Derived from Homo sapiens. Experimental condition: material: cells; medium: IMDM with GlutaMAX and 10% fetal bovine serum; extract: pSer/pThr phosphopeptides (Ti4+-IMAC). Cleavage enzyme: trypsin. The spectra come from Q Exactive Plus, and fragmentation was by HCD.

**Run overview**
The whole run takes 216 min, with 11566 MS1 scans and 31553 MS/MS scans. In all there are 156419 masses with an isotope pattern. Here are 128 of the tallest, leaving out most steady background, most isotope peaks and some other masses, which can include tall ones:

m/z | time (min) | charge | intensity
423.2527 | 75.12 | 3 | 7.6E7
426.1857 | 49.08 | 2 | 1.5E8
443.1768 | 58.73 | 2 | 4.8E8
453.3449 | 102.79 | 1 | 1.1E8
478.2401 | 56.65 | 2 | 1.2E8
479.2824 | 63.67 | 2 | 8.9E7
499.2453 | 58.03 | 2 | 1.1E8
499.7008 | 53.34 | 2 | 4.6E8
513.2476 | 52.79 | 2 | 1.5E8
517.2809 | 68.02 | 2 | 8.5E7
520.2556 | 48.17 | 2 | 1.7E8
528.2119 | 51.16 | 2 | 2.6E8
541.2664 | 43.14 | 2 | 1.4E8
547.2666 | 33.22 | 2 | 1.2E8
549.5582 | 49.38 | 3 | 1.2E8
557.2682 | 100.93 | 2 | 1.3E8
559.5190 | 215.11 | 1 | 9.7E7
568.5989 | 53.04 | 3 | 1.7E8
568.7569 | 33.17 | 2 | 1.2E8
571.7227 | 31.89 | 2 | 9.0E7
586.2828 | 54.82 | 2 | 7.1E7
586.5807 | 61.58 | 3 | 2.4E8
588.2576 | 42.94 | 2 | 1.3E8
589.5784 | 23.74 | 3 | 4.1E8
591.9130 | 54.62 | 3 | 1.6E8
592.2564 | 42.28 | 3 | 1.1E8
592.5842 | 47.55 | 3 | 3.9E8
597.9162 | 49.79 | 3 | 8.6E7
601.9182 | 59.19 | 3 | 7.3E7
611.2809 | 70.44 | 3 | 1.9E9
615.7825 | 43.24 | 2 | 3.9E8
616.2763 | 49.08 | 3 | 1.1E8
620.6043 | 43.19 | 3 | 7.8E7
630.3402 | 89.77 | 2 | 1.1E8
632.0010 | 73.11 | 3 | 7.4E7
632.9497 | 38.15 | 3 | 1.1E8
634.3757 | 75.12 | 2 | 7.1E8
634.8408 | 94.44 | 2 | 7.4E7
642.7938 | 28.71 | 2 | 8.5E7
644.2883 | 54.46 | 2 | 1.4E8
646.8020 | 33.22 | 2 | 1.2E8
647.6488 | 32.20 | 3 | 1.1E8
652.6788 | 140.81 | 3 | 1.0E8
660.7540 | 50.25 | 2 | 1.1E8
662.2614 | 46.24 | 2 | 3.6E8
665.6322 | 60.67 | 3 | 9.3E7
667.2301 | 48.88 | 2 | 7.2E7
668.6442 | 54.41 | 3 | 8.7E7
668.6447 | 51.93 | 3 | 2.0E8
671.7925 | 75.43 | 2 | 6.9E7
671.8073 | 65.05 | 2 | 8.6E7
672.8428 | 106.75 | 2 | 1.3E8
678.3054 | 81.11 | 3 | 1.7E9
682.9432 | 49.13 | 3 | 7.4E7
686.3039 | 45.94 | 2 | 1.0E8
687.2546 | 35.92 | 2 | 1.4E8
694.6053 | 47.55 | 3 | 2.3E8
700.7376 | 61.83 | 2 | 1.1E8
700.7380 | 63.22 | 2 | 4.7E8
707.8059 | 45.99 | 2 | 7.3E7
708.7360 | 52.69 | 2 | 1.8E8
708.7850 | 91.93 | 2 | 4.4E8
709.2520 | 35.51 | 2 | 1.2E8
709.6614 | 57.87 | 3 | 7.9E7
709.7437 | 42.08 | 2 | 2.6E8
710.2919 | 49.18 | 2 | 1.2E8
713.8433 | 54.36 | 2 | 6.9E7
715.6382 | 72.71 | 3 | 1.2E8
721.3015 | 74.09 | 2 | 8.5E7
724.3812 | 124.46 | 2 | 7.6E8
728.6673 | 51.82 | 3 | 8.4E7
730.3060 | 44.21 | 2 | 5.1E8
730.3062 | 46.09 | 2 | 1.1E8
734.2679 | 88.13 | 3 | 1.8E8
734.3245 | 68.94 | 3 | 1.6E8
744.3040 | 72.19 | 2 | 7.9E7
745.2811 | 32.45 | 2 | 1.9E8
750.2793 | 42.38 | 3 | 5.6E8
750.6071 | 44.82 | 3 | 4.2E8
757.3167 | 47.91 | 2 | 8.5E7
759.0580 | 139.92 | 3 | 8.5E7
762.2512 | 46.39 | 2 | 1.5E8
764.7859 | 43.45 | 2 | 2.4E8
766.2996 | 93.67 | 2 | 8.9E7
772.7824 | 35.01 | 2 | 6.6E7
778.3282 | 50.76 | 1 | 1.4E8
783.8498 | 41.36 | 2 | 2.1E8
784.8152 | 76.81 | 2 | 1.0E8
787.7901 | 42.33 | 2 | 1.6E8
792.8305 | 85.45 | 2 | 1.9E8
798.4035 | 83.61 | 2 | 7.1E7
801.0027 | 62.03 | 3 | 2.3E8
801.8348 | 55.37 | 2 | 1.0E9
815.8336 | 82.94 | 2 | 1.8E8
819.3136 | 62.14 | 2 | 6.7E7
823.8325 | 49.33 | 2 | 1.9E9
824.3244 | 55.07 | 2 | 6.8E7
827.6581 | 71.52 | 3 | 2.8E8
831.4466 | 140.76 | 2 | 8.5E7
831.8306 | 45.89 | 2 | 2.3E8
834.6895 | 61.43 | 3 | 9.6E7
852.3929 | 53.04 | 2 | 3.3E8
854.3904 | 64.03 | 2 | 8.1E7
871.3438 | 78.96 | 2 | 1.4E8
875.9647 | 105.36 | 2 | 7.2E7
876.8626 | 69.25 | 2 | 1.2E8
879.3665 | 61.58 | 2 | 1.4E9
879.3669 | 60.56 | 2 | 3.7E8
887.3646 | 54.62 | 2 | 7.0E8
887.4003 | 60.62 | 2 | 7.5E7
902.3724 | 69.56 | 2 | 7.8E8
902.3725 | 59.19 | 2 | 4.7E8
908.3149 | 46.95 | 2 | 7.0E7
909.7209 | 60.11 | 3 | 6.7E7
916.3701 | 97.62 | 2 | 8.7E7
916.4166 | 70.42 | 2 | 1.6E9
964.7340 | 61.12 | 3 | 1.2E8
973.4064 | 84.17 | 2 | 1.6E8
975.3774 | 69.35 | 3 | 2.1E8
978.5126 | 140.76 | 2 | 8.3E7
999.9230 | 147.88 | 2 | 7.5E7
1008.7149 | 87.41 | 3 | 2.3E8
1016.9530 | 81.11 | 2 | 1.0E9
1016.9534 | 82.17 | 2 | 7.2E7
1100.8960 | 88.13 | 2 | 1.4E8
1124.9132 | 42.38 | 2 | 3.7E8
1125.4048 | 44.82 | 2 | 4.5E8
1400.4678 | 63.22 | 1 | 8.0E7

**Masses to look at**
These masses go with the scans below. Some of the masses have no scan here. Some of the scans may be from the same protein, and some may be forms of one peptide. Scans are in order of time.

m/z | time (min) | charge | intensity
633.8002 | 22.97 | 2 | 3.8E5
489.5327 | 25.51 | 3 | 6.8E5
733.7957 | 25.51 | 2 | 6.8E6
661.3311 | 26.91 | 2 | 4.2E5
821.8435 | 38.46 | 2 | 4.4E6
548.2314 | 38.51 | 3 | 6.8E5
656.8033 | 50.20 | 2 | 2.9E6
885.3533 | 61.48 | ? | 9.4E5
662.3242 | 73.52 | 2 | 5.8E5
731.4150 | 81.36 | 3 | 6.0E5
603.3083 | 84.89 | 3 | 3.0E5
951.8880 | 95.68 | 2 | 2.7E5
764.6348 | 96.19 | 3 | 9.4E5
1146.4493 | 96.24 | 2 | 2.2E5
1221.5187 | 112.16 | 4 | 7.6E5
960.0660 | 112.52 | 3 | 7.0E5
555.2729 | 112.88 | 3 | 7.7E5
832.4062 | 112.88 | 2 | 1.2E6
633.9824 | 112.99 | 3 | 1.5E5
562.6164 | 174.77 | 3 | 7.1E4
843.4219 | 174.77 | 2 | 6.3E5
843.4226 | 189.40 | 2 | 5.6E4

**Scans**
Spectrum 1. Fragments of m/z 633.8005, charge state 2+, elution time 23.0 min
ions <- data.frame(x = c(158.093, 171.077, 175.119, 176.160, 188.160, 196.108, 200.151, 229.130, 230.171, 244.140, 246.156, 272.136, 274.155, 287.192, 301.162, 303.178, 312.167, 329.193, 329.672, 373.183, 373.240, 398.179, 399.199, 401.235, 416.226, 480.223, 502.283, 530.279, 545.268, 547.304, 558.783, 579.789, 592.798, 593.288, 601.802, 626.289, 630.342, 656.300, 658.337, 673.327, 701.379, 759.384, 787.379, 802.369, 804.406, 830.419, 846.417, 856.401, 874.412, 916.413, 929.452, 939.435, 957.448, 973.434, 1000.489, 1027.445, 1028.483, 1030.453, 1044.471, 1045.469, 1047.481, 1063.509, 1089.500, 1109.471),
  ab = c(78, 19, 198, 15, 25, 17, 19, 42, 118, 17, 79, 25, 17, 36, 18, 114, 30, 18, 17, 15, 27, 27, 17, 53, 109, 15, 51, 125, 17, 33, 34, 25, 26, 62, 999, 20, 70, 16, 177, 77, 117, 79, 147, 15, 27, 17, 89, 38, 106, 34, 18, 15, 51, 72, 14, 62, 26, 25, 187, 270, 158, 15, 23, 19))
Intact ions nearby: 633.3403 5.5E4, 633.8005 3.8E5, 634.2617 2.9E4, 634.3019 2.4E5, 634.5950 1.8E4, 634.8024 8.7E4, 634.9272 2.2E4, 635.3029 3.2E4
Best candidate: [TMT6plex]-GNEQESM[Oxidation]AR
Probability: 0.99
Protein: Signal recognition particle subunit SRP54 (SRP54, P61011)
What each peak is: precursor-CH4SO^2 = 601.802 | y1 = 175.119 | b4 = 658.337 | b5 = 787.379 | b3 = 530.279 | whole tag = 230.171 | y4-CH4SO = 416.226 | b6 = 874.412 | a6 = 846.417 | a5 = 759.384 | y2 = 246.156 | y1-NH3 = 158.093 | y6-CH4SO = 673.327 | a4 = 630.342 | b2 = 401.235 | a3 = 502.283 | b7-CH4SO = 957.448 | y2-NH3 = 229.130 | b6-H2O = 856.401 | b1 = 287.192 | y8-CH4SO = 916.413 | a2 = 373.240 | b8-CH4SO = 1028.483 | y3-CH4SO = 329.193 | y5-CH4SO = 545.268 | y7-CH4SO = 802.369 | y4 = 480.223

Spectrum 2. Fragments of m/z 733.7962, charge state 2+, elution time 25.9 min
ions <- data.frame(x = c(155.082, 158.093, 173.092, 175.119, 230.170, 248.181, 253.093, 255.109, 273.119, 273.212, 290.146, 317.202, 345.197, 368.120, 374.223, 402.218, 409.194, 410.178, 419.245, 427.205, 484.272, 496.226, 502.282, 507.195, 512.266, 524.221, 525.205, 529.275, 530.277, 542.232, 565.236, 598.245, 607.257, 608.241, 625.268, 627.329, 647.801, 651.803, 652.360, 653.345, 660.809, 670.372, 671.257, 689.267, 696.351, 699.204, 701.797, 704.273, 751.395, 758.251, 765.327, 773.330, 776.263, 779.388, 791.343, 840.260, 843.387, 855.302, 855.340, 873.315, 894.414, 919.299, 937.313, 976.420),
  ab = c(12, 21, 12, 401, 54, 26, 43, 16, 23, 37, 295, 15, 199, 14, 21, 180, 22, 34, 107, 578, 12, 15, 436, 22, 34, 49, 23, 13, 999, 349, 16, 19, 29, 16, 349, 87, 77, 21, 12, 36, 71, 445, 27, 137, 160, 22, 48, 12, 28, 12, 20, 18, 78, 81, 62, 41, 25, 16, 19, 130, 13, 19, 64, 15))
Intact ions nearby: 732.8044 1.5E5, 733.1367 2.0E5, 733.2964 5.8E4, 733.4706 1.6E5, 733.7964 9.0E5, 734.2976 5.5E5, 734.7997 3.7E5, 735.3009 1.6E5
Best candidate: [TMT6plex]-DGQPC[Trioxidation]M[Oxidation]DHDR
Probability: 0.90
Protein: Leucine--tRNA ligase, cytoplasmic (LARS1, Q9P2J5)
What each peak is: b3 = 530.277 | y3 = 427.205 | a3 = 502.282 | y1 = 175.119 | y4 = 542.232 | y5-CH4SO = 625.268 | y2 = 290.146 | b1 = 345.197 | b2 = 402.218 | y5 = 689.267 | y7-CH4SO = 873.315 | b4 = 627.329 | y6-CH4SO = 776.263 | y7 = 937.313 | whole tag = 230.170 | y4-H2O = 524.221 | precursor-CH4SO^2 = 701.797 | int DH = 253.093 | y6 = 840.260 | b3-H2O = 512.266 | y3-NH3 = 410.178 | y5-H2O = 671.257 | y2-NH3 = 273.119 | y4-NH3 = 525.205 | y3-H2O = 409.194 | a2 = 374.223 | y1-NH3 = 158.093 | y7-H2O = 919.299 | a1 = 317.202 | int DHD = 368.120

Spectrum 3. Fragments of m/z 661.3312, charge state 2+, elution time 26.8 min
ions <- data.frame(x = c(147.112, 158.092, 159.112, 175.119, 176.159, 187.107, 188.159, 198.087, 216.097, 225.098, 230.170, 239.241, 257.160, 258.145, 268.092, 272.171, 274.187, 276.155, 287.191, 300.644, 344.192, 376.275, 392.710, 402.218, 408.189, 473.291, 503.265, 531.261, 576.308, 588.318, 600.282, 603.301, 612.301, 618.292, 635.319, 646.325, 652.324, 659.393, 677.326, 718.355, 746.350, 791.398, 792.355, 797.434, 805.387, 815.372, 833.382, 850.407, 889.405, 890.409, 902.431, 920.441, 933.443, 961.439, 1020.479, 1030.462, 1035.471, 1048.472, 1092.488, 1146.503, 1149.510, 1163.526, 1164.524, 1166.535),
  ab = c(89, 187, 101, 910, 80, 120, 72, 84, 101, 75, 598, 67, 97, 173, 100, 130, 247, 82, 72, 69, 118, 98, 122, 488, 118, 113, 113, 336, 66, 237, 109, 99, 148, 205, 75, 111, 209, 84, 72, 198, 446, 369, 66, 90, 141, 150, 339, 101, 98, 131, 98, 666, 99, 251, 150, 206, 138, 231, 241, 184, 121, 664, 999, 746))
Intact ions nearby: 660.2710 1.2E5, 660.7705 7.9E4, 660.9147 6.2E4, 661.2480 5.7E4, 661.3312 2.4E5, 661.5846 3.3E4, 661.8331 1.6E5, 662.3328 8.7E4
Best candidate: [TMT6plex]-GDESQSQSVR
Probability: 0.99
Protein: Target of EGR1 protein 1 (TOE1, Q96GM8)
What each peak is: y1 = 175.119 | y8 = 920.441 | whole tag = 230.170 | b2 = 402.218 | b5 = 746.350 | y7 = 791.398 | b6 = 833.382 | b3 = 531.261 | b7 = 961.439 | y2 = 274.187 | b8 = 1048.472 | precursor-H2O^2 = 652.324 | b8-H2O = 1030.462 | b4 = 618.292 | a5 = 718.355 | y1-NH3 = 158.092 | b6-H2O = 815.372 | a8 = 1020.479 | a6 = 805.387 | y9 = 1035.471 | int SV = 187.107 | y3-NH3 = 344.192 | a3 = 503.265 | b4-H2O = 600.282 | int SV-CO = 159.112 | int SQ = 216.097 | a7 = 933.443 | y8-H2O = 902.431 | y2-NH3 = 257.160 | int SQ-H2O = 198.087 | b1 = 287.191 | y5 = 576.308

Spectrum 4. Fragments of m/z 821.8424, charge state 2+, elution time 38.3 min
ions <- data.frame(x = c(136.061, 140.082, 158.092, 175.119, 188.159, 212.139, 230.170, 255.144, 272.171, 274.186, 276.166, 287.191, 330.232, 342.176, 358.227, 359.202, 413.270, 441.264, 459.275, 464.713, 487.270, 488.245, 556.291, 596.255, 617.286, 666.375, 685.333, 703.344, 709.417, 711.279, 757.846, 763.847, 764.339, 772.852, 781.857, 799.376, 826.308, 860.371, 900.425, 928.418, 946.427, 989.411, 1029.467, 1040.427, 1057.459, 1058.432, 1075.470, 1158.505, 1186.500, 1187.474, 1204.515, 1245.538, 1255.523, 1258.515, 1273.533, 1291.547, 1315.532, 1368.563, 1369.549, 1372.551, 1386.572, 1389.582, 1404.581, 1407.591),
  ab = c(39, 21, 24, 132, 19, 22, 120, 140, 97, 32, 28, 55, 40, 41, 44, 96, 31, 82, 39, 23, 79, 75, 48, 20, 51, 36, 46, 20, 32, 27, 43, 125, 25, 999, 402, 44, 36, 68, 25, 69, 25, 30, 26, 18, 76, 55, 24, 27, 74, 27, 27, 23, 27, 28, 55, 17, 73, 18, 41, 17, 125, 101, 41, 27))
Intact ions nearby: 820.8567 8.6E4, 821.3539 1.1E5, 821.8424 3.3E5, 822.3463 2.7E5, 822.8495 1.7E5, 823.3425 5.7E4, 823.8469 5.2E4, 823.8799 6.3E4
Best candidate: [TMT6plex]-GAES[Phospho]ENEEESPR
Probability: 0.99
Protein: Zinc finger protein 629 (ZNF629, Q9UEG4)
What each peak is: precursor-H3PO4^2 = 772.852 | y2-NH3 = 255.144 | y1 = 175.119 | whole tag = 230.170 | y2 = 272.171 | y3 = 359.202 | b3 = 487.270 | b8-H3PO4 = 1057.459 | y4 = 488.245 | b9-H3PO4 = 1186.500 | b7-H3PO4 = 928.418 | y7 = 860.371 | b1 = 287.191 | b10-H3PO4 = 1273.533 | y9-H3PO4 = 1058.432 | y5 = 617.286 | b4-H3PO4 = 556.291 | b5-H3PO4 = 685.333 | b2 = 358.227 | b6-H3PO4 = 799.376 | y3-NH3 = 342.176 | a2 = 330.232 | a3 = 459.275 | y8 = 989.411 | y11-H3PO4 = 1258.515 | y10-H3PO4 = 1187.474 | y1-NH3 = 158.092

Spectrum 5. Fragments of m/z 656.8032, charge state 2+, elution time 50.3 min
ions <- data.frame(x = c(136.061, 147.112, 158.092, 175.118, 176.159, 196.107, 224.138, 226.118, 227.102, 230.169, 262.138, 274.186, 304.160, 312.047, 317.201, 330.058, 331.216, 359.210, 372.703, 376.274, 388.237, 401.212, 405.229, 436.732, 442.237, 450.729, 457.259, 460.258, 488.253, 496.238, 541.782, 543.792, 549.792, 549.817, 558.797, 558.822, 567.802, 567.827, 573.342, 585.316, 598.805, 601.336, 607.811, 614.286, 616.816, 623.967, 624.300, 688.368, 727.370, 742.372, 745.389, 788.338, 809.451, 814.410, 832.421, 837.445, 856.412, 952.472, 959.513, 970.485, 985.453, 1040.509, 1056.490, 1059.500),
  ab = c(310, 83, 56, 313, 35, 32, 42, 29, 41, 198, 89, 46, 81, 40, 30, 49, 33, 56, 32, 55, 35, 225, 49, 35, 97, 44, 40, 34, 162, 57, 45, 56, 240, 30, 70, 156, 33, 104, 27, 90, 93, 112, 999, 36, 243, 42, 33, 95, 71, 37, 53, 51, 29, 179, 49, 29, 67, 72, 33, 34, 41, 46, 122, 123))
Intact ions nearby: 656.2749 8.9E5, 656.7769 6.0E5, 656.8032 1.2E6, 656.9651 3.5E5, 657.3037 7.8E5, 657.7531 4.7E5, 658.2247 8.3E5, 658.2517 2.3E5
Best candidate: [TMT6plex]-EEISGS[Phospho]PER
Probability: 0.99
Protein: GON-4-like protein (GON4L, Q3T8J9)
What each peak is: precursor-H3PO4^2 = 607.811 | y1 = 175.118 | y3 = 401.212 | whole tag = 230.169 | b6-H3PO4 = 814.410 | b2 = 488.253 | b3 = 601.336 | b4 = 688.368 | y2 = 304.160 | y8-H3PO4 = 856.412 | y1-NH3 = 158.092 | b1 = 359.210 | b5 = 745.389 | b8-H3PO4 = 1040.509 | int PE = 227.102 | y6-H3PO4 = 614.286 | a2 = 460.258 | a1 = 331.216 | a3 = 573.342

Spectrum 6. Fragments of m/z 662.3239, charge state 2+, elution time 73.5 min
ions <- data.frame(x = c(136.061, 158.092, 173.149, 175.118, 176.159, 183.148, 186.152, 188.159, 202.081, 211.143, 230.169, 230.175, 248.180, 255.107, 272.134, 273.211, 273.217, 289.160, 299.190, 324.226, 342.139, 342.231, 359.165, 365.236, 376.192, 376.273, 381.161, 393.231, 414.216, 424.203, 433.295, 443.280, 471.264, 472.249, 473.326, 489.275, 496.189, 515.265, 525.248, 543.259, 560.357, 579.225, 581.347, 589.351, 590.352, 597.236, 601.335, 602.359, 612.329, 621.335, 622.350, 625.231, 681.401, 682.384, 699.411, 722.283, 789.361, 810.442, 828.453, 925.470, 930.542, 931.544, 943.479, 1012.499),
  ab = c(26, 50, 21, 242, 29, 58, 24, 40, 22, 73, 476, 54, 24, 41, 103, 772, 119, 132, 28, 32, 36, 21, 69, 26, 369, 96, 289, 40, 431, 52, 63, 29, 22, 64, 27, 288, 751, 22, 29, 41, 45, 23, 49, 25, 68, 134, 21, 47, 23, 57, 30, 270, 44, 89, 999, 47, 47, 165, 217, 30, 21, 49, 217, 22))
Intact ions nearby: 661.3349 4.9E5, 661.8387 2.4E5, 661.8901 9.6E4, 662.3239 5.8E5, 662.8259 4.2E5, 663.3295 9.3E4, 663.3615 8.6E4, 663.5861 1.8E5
Best candidate: [TMT6plex]-C[Trioxidation]DEPILSNR
Probability: 0.90
Protein: Phosphatidylethanolamine-binding protein 1 (PEBP1, P30086)
What each peak is: y6 = 699.411 | b2 = 496.189 | whole tag = 230.169 | y3 = 376.192 | b1 = 381.161 | y4 = 489.275 | b3 = 625.231 | y1 = 175.118 | y8 = 943.479 | y7 = 828.453 | y7-H2O = 810.442 | a3 = 597.236 | y2 = 289.160 | y2-NH3 = 272.134 | y6-NH3 = 682.384 | int PI = 211.143 | y3-NH3 = 359.165 | int PI-CO = 183.148 | y1-NH3 = 158.092 | b4 = 722.283 | y5 = 602.359 | y6-H2O = 681.401 | int PIL = 324.226 | y8-H2O = 925.470 | int SN = 202.081 | y4-H2O = 471.264

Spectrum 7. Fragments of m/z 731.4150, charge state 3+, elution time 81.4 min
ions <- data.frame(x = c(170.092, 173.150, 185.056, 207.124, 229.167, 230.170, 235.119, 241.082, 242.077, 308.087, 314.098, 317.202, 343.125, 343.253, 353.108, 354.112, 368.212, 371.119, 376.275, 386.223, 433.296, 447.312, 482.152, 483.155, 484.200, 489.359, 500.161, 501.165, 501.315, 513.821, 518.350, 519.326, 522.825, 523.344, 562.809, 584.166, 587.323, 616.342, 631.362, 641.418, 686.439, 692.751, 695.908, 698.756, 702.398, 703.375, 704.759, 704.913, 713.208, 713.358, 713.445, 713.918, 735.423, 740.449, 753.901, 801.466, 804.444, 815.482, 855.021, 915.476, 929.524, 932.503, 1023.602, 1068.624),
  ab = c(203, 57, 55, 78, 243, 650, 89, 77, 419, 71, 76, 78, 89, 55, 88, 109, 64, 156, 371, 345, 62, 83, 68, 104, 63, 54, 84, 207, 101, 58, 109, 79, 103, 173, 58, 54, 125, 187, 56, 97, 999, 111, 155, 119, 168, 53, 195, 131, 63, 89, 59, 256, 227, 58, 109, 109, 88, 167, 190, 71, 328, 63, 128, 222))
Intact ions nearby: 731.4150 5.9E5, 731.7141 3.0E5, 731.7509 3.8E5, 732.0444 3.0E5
Best candidate: [TMT6plex]-SS[Phospho]PSVK[TMT6plex]PAVDPAAAK[TMT6plex]
Probability: 0.98
Protein: Anamorsin (CIAPIN1, Q6FI81)
What each peak is: y5 = 686.439 | whole tag = 230.170 | y1 = 376.275 | b2-H3PO4 = 386.223 | y9 = 1068.624 | y13^2 = 855.021 | b10-H3PO4^2 = 704.913 | precursor-H3PO4^3 = 698.756 | y3 = 518.350 | b10^2 = 753.901 | y6 = 801.466 | int PSVK[TMT6plex] = 641.418 | y2 = 447.312 | b1 = 317.202 | b2 = 484.200 | y10^2 = 713.445 | b6^2 = 562.809 | b6-H3PO4^2 = 513.821

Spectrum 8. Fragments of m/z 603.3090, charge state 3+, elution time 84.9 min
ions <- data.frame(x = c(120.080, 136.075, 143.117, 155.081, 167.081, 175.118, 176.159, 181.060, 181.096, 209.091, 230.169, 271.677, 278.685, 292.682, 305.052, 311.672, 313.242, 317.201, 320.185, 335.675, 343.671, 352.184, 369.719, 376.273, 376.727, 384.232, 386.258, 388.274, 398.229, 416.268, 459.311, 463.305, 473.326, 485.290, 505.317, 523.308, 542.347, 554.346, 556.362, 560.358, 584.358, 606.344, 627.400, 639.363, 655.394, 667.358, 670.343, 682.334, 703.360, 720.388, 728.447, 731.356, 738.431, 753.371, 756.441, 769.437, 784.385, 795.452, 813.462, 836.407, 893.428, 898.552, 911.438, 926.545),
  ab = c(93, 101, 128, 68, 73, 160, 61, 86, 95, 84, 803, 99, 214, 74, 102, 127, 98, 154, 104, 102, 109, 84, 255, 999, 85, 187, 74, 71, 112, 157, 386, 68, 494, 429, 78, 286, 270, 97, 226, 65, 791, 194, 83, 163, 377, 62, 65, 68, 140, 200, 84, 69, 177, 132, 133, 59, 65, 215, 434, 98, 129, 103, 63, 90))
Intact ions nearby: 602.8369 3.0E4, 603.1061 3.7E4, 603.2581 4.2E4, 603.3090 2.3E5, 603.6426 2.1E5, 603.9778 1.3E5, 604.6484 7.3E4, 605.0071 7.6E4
Best candidate: [TMT6plex]-SVS[Phospho]VATGLNM[Oxidation]M[Oxidation]K[TMT6plex]
Probability: 0.99
Protein: BAR/IMD domain-containing adapter protein 2-like 1 (BAIAP2L1, Q9UHR4)
What each peak is: y1 = 376.273 | whole tag = 230.169 | b4-H3PO4 = 584.358 | b7-H3PO4 = 813.462 | b3-H3PO4 = 485.290 | y2-CH4SO = 459.311 | b5-H3PO4 = 655.394 | y2 = 523.308 | y4-CH4SO = 720.388 | y3-CH4SO = 606.344 | b2 = 416.268 | b1 = 317.201 | b6-H3PO4 = 756.441 | b5 = 753.371 | b7-H2O = 893.428 | y3^2 = 335.675 | b6-H2O = 836.407 | b8-H3PO4 = 926.545 | a2 = 388.274 | b4 = 682.334 | y3 = 670.343 | y4 = 784.385 | b7 = 911.438

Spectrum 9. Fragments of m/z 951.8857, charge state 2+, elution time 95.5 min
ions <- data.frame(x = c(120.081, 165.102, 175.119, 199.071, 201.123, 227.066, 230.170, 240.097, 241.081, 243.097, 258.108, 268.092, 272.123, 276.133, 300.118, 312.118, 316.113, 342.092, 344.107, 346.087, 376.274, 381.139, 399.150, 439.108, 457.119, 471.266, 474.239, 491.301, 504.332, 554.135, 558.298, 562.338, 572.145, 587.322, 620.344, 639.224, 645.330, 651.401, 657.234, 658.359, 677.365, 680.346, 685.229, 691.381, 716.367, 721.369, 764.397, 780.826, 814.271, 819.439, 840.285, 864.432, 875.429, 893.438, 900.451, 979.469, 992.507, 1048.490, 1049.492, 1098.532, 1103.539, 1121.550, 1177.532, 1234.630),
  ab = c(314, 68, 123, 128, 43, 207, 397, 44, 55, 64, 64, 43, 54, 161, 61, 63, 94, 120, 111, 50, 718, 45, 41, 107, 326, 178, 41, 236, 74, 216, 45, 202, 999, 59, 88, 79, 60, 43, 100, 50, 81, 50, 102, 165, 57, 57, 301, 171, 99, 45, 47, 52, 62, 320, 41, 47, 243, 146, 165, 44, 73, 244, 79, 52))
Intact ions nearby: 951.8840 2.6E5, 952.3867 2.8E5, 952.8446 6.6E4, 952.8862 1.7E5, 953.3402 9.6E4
Best candidate: [Acetyl]-S[Phospho]DNDDIEVESDADK[TMT6plex]
Probability: 0.98
Protein: Isoform 2 of Protein max (MAX, P61244-2)
What each peak is: y1 = 376.274 | whole tag = 230.170 | y6 = 893.438 | y5 = 764.397 | y8 = 1121.550 | y7 = 992.507 | y2 = 491.301 | b2-H3PO4 = 227.066 | y3 = 562.338 | y4 = 677.365 | y8-H2O = 1103.539 | y6-H2O = 875.429 | y9 = 1234.630

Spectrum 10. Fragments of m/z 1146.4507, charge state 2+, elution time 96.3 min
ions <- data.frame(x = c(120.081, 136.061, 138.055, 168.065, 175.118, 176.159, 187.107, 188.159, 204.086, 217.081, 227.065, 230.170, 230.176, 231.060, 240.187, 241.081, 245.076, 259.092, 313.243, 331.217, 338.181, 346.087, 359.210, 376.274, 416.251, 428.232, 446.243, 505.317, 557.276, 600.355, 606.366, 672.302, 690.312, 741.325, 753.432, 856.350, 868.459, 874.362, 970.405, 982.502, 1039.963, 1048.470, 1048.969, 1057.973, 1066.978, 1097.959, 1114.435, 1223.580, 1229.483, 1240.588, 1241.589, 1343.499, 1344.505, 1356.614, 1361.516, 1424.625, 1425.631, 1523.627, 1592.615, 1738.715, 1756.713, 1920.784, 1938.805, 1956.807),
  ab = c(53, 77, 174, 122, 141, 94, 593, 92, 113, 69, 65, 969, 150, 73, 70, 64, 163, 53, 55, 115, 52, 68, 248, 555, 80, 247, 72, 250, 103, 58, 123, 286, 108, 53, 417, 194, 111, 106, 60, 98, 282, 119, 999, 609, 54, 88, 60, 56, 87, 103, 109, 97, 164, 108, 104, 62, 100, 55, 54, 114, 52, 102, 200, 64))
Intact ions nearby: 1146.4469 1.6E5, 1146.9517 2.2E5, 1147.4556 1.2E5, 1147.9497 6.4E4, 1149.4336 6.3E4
Best candidate: [TMT6plex]-ES[Phospho]EDS[Phospho]DEENDFTEK[TMT6plex]
Probability: 0.99
Protein: WD repeat-containing protein 75 (WDR75, Q8IWA0)
What each peak is: whole tag = 230.170 | y1 = 376.274 | y4 = 753.432 | b4-H3PO4 = 672.302 | y2 = 505.317 | b1 = 359.210 | b2-H3PO4 = 428.232 | y3 = 606.366 | a1 = 331.217 | y5 = 868.459 | y8 13C = 1241.589 | b3-H3PO4 = 557.276 | y8 = 1240.588 | y10-H3PO4 13C = 1425.631 | y6 = 982.502 | y10-H3PO4 = 1424.625 | F immonium = 120.081

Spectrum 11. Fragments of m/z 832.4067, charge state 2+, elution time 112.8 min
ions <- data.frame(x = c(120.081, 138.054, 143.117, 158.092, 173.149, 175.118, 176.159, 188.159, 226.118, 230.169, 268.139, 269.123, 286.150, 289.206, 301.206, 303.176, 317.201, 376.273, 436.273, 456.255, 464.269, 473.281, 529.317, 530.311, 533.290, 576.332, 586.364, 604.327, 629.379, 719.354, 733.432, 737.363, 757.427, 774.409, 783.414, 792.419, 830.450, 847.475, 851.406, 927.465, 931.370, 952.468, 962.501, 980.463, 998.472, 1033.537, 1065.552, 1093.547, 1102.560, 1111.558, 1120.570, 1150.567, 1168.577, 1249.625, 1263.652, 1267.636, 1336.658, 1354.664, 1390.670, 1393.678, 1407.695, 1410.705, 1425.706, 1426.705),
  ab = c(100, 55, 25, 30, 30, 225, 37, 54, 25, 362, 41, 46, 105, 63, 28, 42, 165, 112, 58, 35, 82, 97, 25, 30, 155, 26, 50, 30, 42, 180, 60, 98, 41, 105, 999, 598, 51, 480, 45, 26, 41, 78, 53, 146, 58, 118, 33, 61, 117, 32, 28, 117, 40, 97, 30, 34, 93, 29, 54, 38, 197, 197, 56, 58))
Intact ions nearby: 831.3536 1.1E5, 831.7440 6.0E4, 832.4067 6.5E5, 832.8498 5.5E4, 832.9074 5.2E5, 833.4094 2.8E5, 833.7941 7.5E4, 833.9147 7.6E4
Best candidate: [TMT6plex]-SFS[Phospho]ADNFIGIQR
Probability: 0.99
Protein: Cyclin-Y-like protein 1 (CCNYL1, Q8N7R7)
What each peak is: precursor-H3PO4^2 = 783.414 | y7 = 847.475 | whole tag = 230.169 | y1 = 175.118 | b5-H3PO4 = 719.354 | b1 = 317.201 | b3-H3PO4 = 533.290 | b7-H3PO4 = 980.463 | y9 = 1033.537 | b9-H3PO4 = 1150.567 | y10-H3PO4 = 1102.560 | y2-NH3 = 286.150 | F immonium = 120.081 | y4 = 473.281 | y11-H3PO4 = 1249.625 | b2 = 464.269 | a1 = 289.206 | b8-H3PO4 = 1093.547 | y6 = 733.432 | a2 = 436.273 | y8 = 962.501 | y7-NH3 = 830.450 | y5 = 586.364 | y2 = 303.176 | b6 = 931.370 | y4-NH3 = 456.255 | b4-H3PO4 = 604.327 | y1-NH3 = 158.092 | b10-H3PO4 = 1263.652

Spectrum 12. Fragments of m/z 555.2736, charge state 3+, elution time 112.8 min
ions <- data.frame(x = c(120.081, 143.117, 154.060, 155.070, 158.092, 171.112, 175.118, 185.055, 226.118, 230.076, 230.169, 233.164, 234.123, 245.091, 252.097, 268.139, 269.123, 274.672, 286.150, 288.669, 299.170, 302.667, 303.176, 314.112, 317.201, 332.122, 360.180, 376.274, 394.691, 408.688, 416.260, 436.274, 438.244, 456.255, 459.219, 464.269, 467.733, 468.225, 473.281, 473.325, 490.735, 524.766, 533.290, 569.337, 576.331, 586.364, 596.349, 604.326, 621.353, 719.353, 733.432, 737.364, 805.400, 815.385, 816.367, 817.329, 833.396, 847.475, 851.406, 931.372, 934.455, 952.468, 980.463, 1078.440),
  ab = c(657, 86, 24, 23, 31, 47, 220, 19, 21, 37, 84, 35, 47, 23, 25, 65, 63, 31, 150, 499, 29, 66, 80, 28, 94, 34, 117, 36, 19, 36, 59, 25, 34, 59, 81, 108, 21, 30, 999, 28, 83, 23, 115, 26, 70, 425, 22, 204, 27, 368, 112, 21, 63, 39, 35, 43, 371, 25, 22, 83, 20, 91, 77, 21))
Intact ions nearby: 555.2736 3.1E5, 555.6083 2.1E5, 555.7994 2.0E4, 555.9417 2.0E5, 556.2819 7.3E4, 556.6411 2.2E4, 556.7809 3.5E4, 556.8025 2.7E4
Same neutral mass as scan 11, at another charge and at about the same time. The peaks in common include that scan's b2, b6, y1, y2, y4, y5, y6 and y7.
Best candidate: [TMT6plex]-SFS[Phospho]ADNFIGIQR
Probability: 0.99
Protein: Cyclin-Y-like protein 1 (CCNYL1, Q8N7R7)
What each peak is: y4 = 473.281 | F immonium = 120.081 | y5 = 586.364 | b6-H3PO4 = 833.396 | b5-H3PO4 = 719.353 | y1 = 175.118 | b4-H3PO4 = 604.326 | y2-NH3 = 286.150 | b3-H3PO4 = 533.290 | y6 = 733.432 | b2 = 464.269 | b1 = 317.201 | int IG-CO = 143.117 | whole tag = 230.169 | b6 = 931.372 | y2 = 303.176 | b7-H3PO4 = 980.463 | y3 = 416.260 | y4-NH3 = 456.255 | int IG = 171.112 | b5 = 817.329 | int DN = 230.076 | y1-NH3 = 158.092 | int GIQ = 299.170 | y5-NH3 = 569.337 | a2 = 436.274 | y7 = 847.475 | b7 = 1078.440

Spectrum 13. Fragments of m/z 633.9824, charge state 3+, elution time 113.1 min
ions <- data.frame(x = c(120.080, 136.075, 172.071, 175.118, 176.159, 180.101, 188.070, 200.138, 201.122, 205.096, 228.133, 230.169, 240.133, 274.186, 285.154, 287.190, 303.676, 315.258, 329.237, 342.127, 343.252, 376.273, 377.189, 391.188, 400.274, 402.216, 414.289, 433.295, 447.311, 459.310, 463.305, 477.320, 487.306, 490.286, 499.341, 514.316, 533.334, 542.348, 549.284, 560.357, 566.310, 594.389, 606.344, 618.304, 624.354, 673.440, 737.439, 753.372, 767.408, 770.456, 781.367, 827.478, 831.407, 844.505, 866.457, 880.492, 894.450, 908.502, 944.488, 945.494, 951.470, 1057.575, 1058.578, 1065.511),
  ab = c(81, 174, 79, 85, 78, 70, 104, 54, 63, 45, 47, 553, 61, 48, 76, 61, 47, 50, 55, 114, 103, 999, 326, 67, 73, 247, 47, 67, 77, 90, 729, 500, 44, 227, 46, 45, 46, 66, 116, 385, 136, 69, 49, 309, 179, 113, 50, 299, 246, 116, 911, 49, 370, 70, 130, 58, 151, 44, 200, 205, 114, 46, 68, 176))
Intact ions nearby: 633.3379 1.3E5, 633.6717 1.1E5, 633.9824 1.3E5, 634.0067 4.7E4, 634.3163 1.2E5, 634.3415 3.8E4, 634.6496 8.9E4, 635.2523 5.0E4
Best candidate: [TMT6plex]-GDFS[Phospho]YIGNLM[Oxidation]TK[TMT6plex]
Probability: 0.99
Protein: Condensin complex subunit 3 (NCAPG, Q9BPX3)
What each peak is: y1 = 376.273 | b5-H3PO4 = 781.367 | whole tag = 230.169 | y2 = 477.320 | y3-CH4SO = 560.357 | b4-H3PO4 = 618.304 | b2 = 402.216 | y3 = 624.354 | b8-H3PO4 = 1065.511 | Y immonium = 136.075 | b6-H3PO4 = 894.450 | b3 = 549.284 | b7-H3PO4 = 951.470 | y4-CH4SO = 673.440 | y2-H2O = 459.310 | F immonium = 120.080 | int GN = 172.071 | int IGN = 285.154 | y6-CH4SO = 844.505 | b1 = 287.190 | int NL-CO = 200.138 | y4 = 737.439 | y3-H2O = 606.344 | int NL = 228.133 | y3-H2O^2 = 303.676 | y6 = 908.502

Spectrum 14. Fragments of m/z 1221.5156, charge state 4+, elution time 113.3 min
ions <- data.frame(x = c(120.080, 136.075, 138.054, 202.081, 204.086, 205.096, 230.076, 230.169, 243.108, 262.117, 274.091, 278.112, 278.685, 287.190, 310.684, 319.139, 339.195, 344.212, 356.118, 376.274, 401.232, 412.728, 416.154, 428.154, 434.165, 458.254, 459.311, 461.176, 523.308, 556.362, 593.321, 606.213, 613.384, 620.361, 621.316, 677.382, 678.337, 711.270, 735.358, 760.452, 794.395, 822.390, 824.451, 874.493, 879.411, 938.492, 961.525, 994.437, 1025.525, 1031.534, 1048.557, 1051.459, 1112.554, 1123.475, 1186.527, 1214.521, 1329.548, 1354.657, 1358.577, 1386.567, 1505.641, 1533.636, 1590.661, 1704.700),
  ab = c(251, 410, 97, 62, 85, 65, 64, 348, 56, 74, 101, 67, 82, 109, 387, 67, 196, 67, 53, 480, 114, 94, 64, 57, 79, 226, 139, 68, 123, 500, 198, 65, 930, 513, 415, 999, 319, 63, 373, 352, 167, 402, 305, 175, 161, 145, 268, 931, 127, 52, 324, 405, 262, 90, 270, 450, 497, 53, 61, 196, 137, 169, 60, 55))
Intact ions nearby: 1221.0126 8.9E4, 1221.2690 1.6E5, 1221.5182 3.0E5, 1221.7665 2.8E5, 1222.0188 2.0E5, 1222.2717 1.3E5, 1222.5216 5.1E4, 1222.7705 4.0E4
Best candidate: not identified

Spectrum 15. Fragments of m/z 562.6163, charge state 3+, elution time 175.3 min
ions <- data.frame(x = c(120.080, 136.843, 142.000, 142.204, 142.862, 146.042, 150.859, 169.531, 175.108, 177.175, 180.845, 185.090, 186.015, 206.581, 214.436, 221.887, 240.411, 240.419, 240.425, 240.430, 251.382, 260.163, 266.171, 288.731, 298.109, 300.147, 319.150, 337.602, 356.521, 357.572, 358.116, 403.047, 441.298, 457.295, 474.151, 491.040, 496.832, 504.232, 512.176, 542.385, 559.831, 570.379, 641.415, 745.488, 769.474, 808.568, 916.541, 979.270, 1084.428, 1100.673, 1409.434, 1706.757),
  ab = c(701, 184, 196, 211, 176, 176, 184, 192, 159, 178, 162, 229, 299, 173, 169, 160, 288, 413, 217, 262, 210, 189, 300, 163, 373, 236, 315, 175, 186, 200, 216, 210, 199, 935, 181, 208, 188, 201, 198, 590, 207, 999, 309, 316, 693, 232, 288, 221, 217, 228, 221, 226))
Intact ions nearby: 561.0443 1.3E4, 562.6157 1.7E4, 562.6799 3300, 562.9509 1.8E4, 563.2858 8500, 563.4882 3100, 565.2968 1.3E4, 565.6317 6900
Best candidate: [TMT6plex]-LNLAQFLNEDLS[Phospho]
Probability: 0.99
Protein: Condensin complex subunit 3 (NCAPG, Q9BPX3)
What each peak is: b3 = 570.379 | b2 = 457.295 | F immonium = 120.080 | b5 = 769.474 | a3 = 542.385 | b4 = 641.415 | y1 = 186.015 | b6 = 916.541

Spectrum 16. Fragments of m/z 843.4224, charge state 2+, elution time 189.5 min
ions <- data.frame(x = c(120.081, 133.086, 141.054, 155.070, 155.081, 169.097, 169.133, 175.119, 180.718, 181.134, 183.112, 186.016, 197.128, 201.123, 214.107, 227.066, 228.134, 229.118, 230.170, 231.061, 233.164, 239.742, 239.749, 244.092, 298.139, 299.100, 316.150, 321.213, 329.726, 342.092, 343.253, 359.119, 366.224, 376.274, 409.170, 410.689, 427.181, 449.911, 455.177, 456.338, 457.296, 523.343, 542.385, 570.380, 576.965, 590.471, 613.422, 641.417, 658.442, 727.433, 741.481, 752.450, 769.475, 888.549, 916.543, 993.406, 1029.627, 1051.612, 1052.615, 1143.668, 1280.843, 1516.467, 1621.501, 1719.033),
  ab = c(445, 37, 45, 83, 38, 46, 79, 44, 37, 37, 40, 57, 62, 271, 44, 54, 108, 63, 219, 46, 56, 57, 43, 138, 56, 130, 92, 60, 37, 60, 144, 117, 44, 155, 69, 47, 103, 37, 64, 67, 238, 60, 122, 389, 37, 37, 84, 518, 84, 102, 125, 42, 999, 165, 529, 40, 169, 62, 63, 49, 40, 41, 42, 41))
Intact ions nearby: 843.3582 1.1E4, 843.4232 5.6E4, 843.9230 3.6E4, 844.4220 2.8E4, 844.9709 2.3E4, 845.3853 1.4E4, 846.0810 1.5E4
Same neutral mass as scan 15, in a different charge state, but 14 min later. Recurring here: that scan's b2, b3, b4, b5, b6 and y1.
Best candidate: [TMT6plex]-LNLAQFLNEDLS[Phospho]
Probability: 0.99
Protein: Condensin complex subunit 3 (NCAPG, Q9BPX3)
What each peak is: b5 = 769.475 | b6 = 916.543 | b4 = 641.417 | F immonium = 120.081 | b3 = 570.380 | y2-H3PO4 = 201.123 | b2 = 457.296 | whole tag = 230.170 | b7 = 1029.627 | a6 = 888.549 | b1 = 343.253 | int NE = 244.092 | y2 = 299.100 | a5 = 741.481 | a3 = 542.385 | int NED = 359.119 | int NL = 228.134 | y3-H3PO4 = 316.150 | a4 = 613.422 | int DL = 229.118 | y1 = 186.016 | b8 = 1143.668 | b5-NH3 = 752.450

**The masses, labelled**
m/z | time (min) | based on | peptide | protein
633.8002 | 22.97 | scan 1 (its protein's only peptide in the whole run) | [TMT6plex]-GNEQESM[Oxidation]AR | SRP54 (rests on one peptide)
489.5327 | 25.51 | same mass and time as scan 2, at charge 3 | [TMT6plex]-DGQPC[Trioxidation]M[Oxidation]DHDR | LARS1
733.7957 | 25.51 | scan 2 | [TMT6plex]-DGQPC[Trioxidation]M[Oxidation]DHDR | LARS1
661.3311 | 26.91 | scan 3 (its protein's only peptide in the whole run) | [TMT6plex]-GDESQSQSVR | TOE1 (rests on one peptide)
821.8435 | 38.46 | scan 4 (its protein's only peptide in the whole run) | [TMT6plex]-GAES[Phospho]ENEEESPR | ZNF629 (rests on one peptide)
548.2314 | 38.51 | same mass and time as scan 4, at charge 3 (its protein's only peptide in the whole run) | [TMT6plex]-GAES[Phospho]ENEEESPR | ZNF629 (rests on one peptide)
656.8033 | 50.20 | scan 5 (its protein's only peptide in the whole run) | [TMT6plex]-EEISGS[Phospho]PER | GON4L (rests on one peptide)
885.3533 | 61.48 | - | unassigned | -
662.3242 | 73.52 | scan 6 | [TMT6plex]-C[Trioxidation]DEPILSNR | PEBP1
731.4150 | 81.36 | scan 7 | [TMT6plex]-SS[Phospho]PSVK[TMT6plex]PAVDPAAAK[TMT6plex] | CIAPIN1
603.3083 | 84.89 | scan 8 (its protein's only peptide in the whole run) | [TMT6plex]-SVS[Phospho]VATGLNM[Oxidation]M[Oxidation]K[TMT6plex] | BAIAP2L1 (rests on one peptide)
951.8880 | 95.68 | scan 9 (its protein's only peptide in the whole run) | [Acetyl]-S[Phospho]DNDDIEVESDADK[TMT6plex] | MAX (rests on one peptide)
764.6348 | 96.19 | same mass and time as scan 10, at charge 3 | [TMT6plex]-ES[Phospho]EDS[Phospho]DEENDFTEK[TMT6plex] | WDR75
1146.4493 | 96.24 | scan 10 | [TMT6plex]-ES[Phospho]EDS[Phospho]DEENDFTEK[TMT6plex] | WDR75
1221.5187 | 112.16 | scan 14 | unassigned | -
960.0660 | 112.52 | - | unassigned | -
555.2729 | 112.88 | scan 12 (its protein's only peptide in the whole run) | [TMT6plex]-SFS[Phospho]ADNFIGIQR | CCNYL1 (rests on one peptide)
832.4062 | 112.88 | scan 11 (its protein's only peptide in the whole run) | [TMT6plex]-SFS[Phospho]ADNFIGIQR | CCNYL1 (rests on one peptide)
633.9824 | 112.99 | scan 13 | [TMT6plex]-GDFS[Phospho]YIGNLM[Oxidation]TK[TMT6plex] | NCAPG
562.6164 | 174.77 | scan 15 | [TMT6plex]-LNLAQFLNEDLS[Phospho] | NCAPG
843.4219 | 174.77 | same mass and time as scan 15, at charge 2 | [TMT6plex]-LNLAQFLNEDLS[Phospho] | NCAPG
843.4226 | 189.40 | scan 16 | [TMT6plex]-LNLAQFLNEDLS[Phospho] | NCAPG

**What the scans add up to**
- Scans 13, 15 and 16: 2 peptides of Condensin complex subunit 3 (NCAPG, Q9BPX3). These scans cover residues 387-398 and 1004-1015 of its 1015 residues.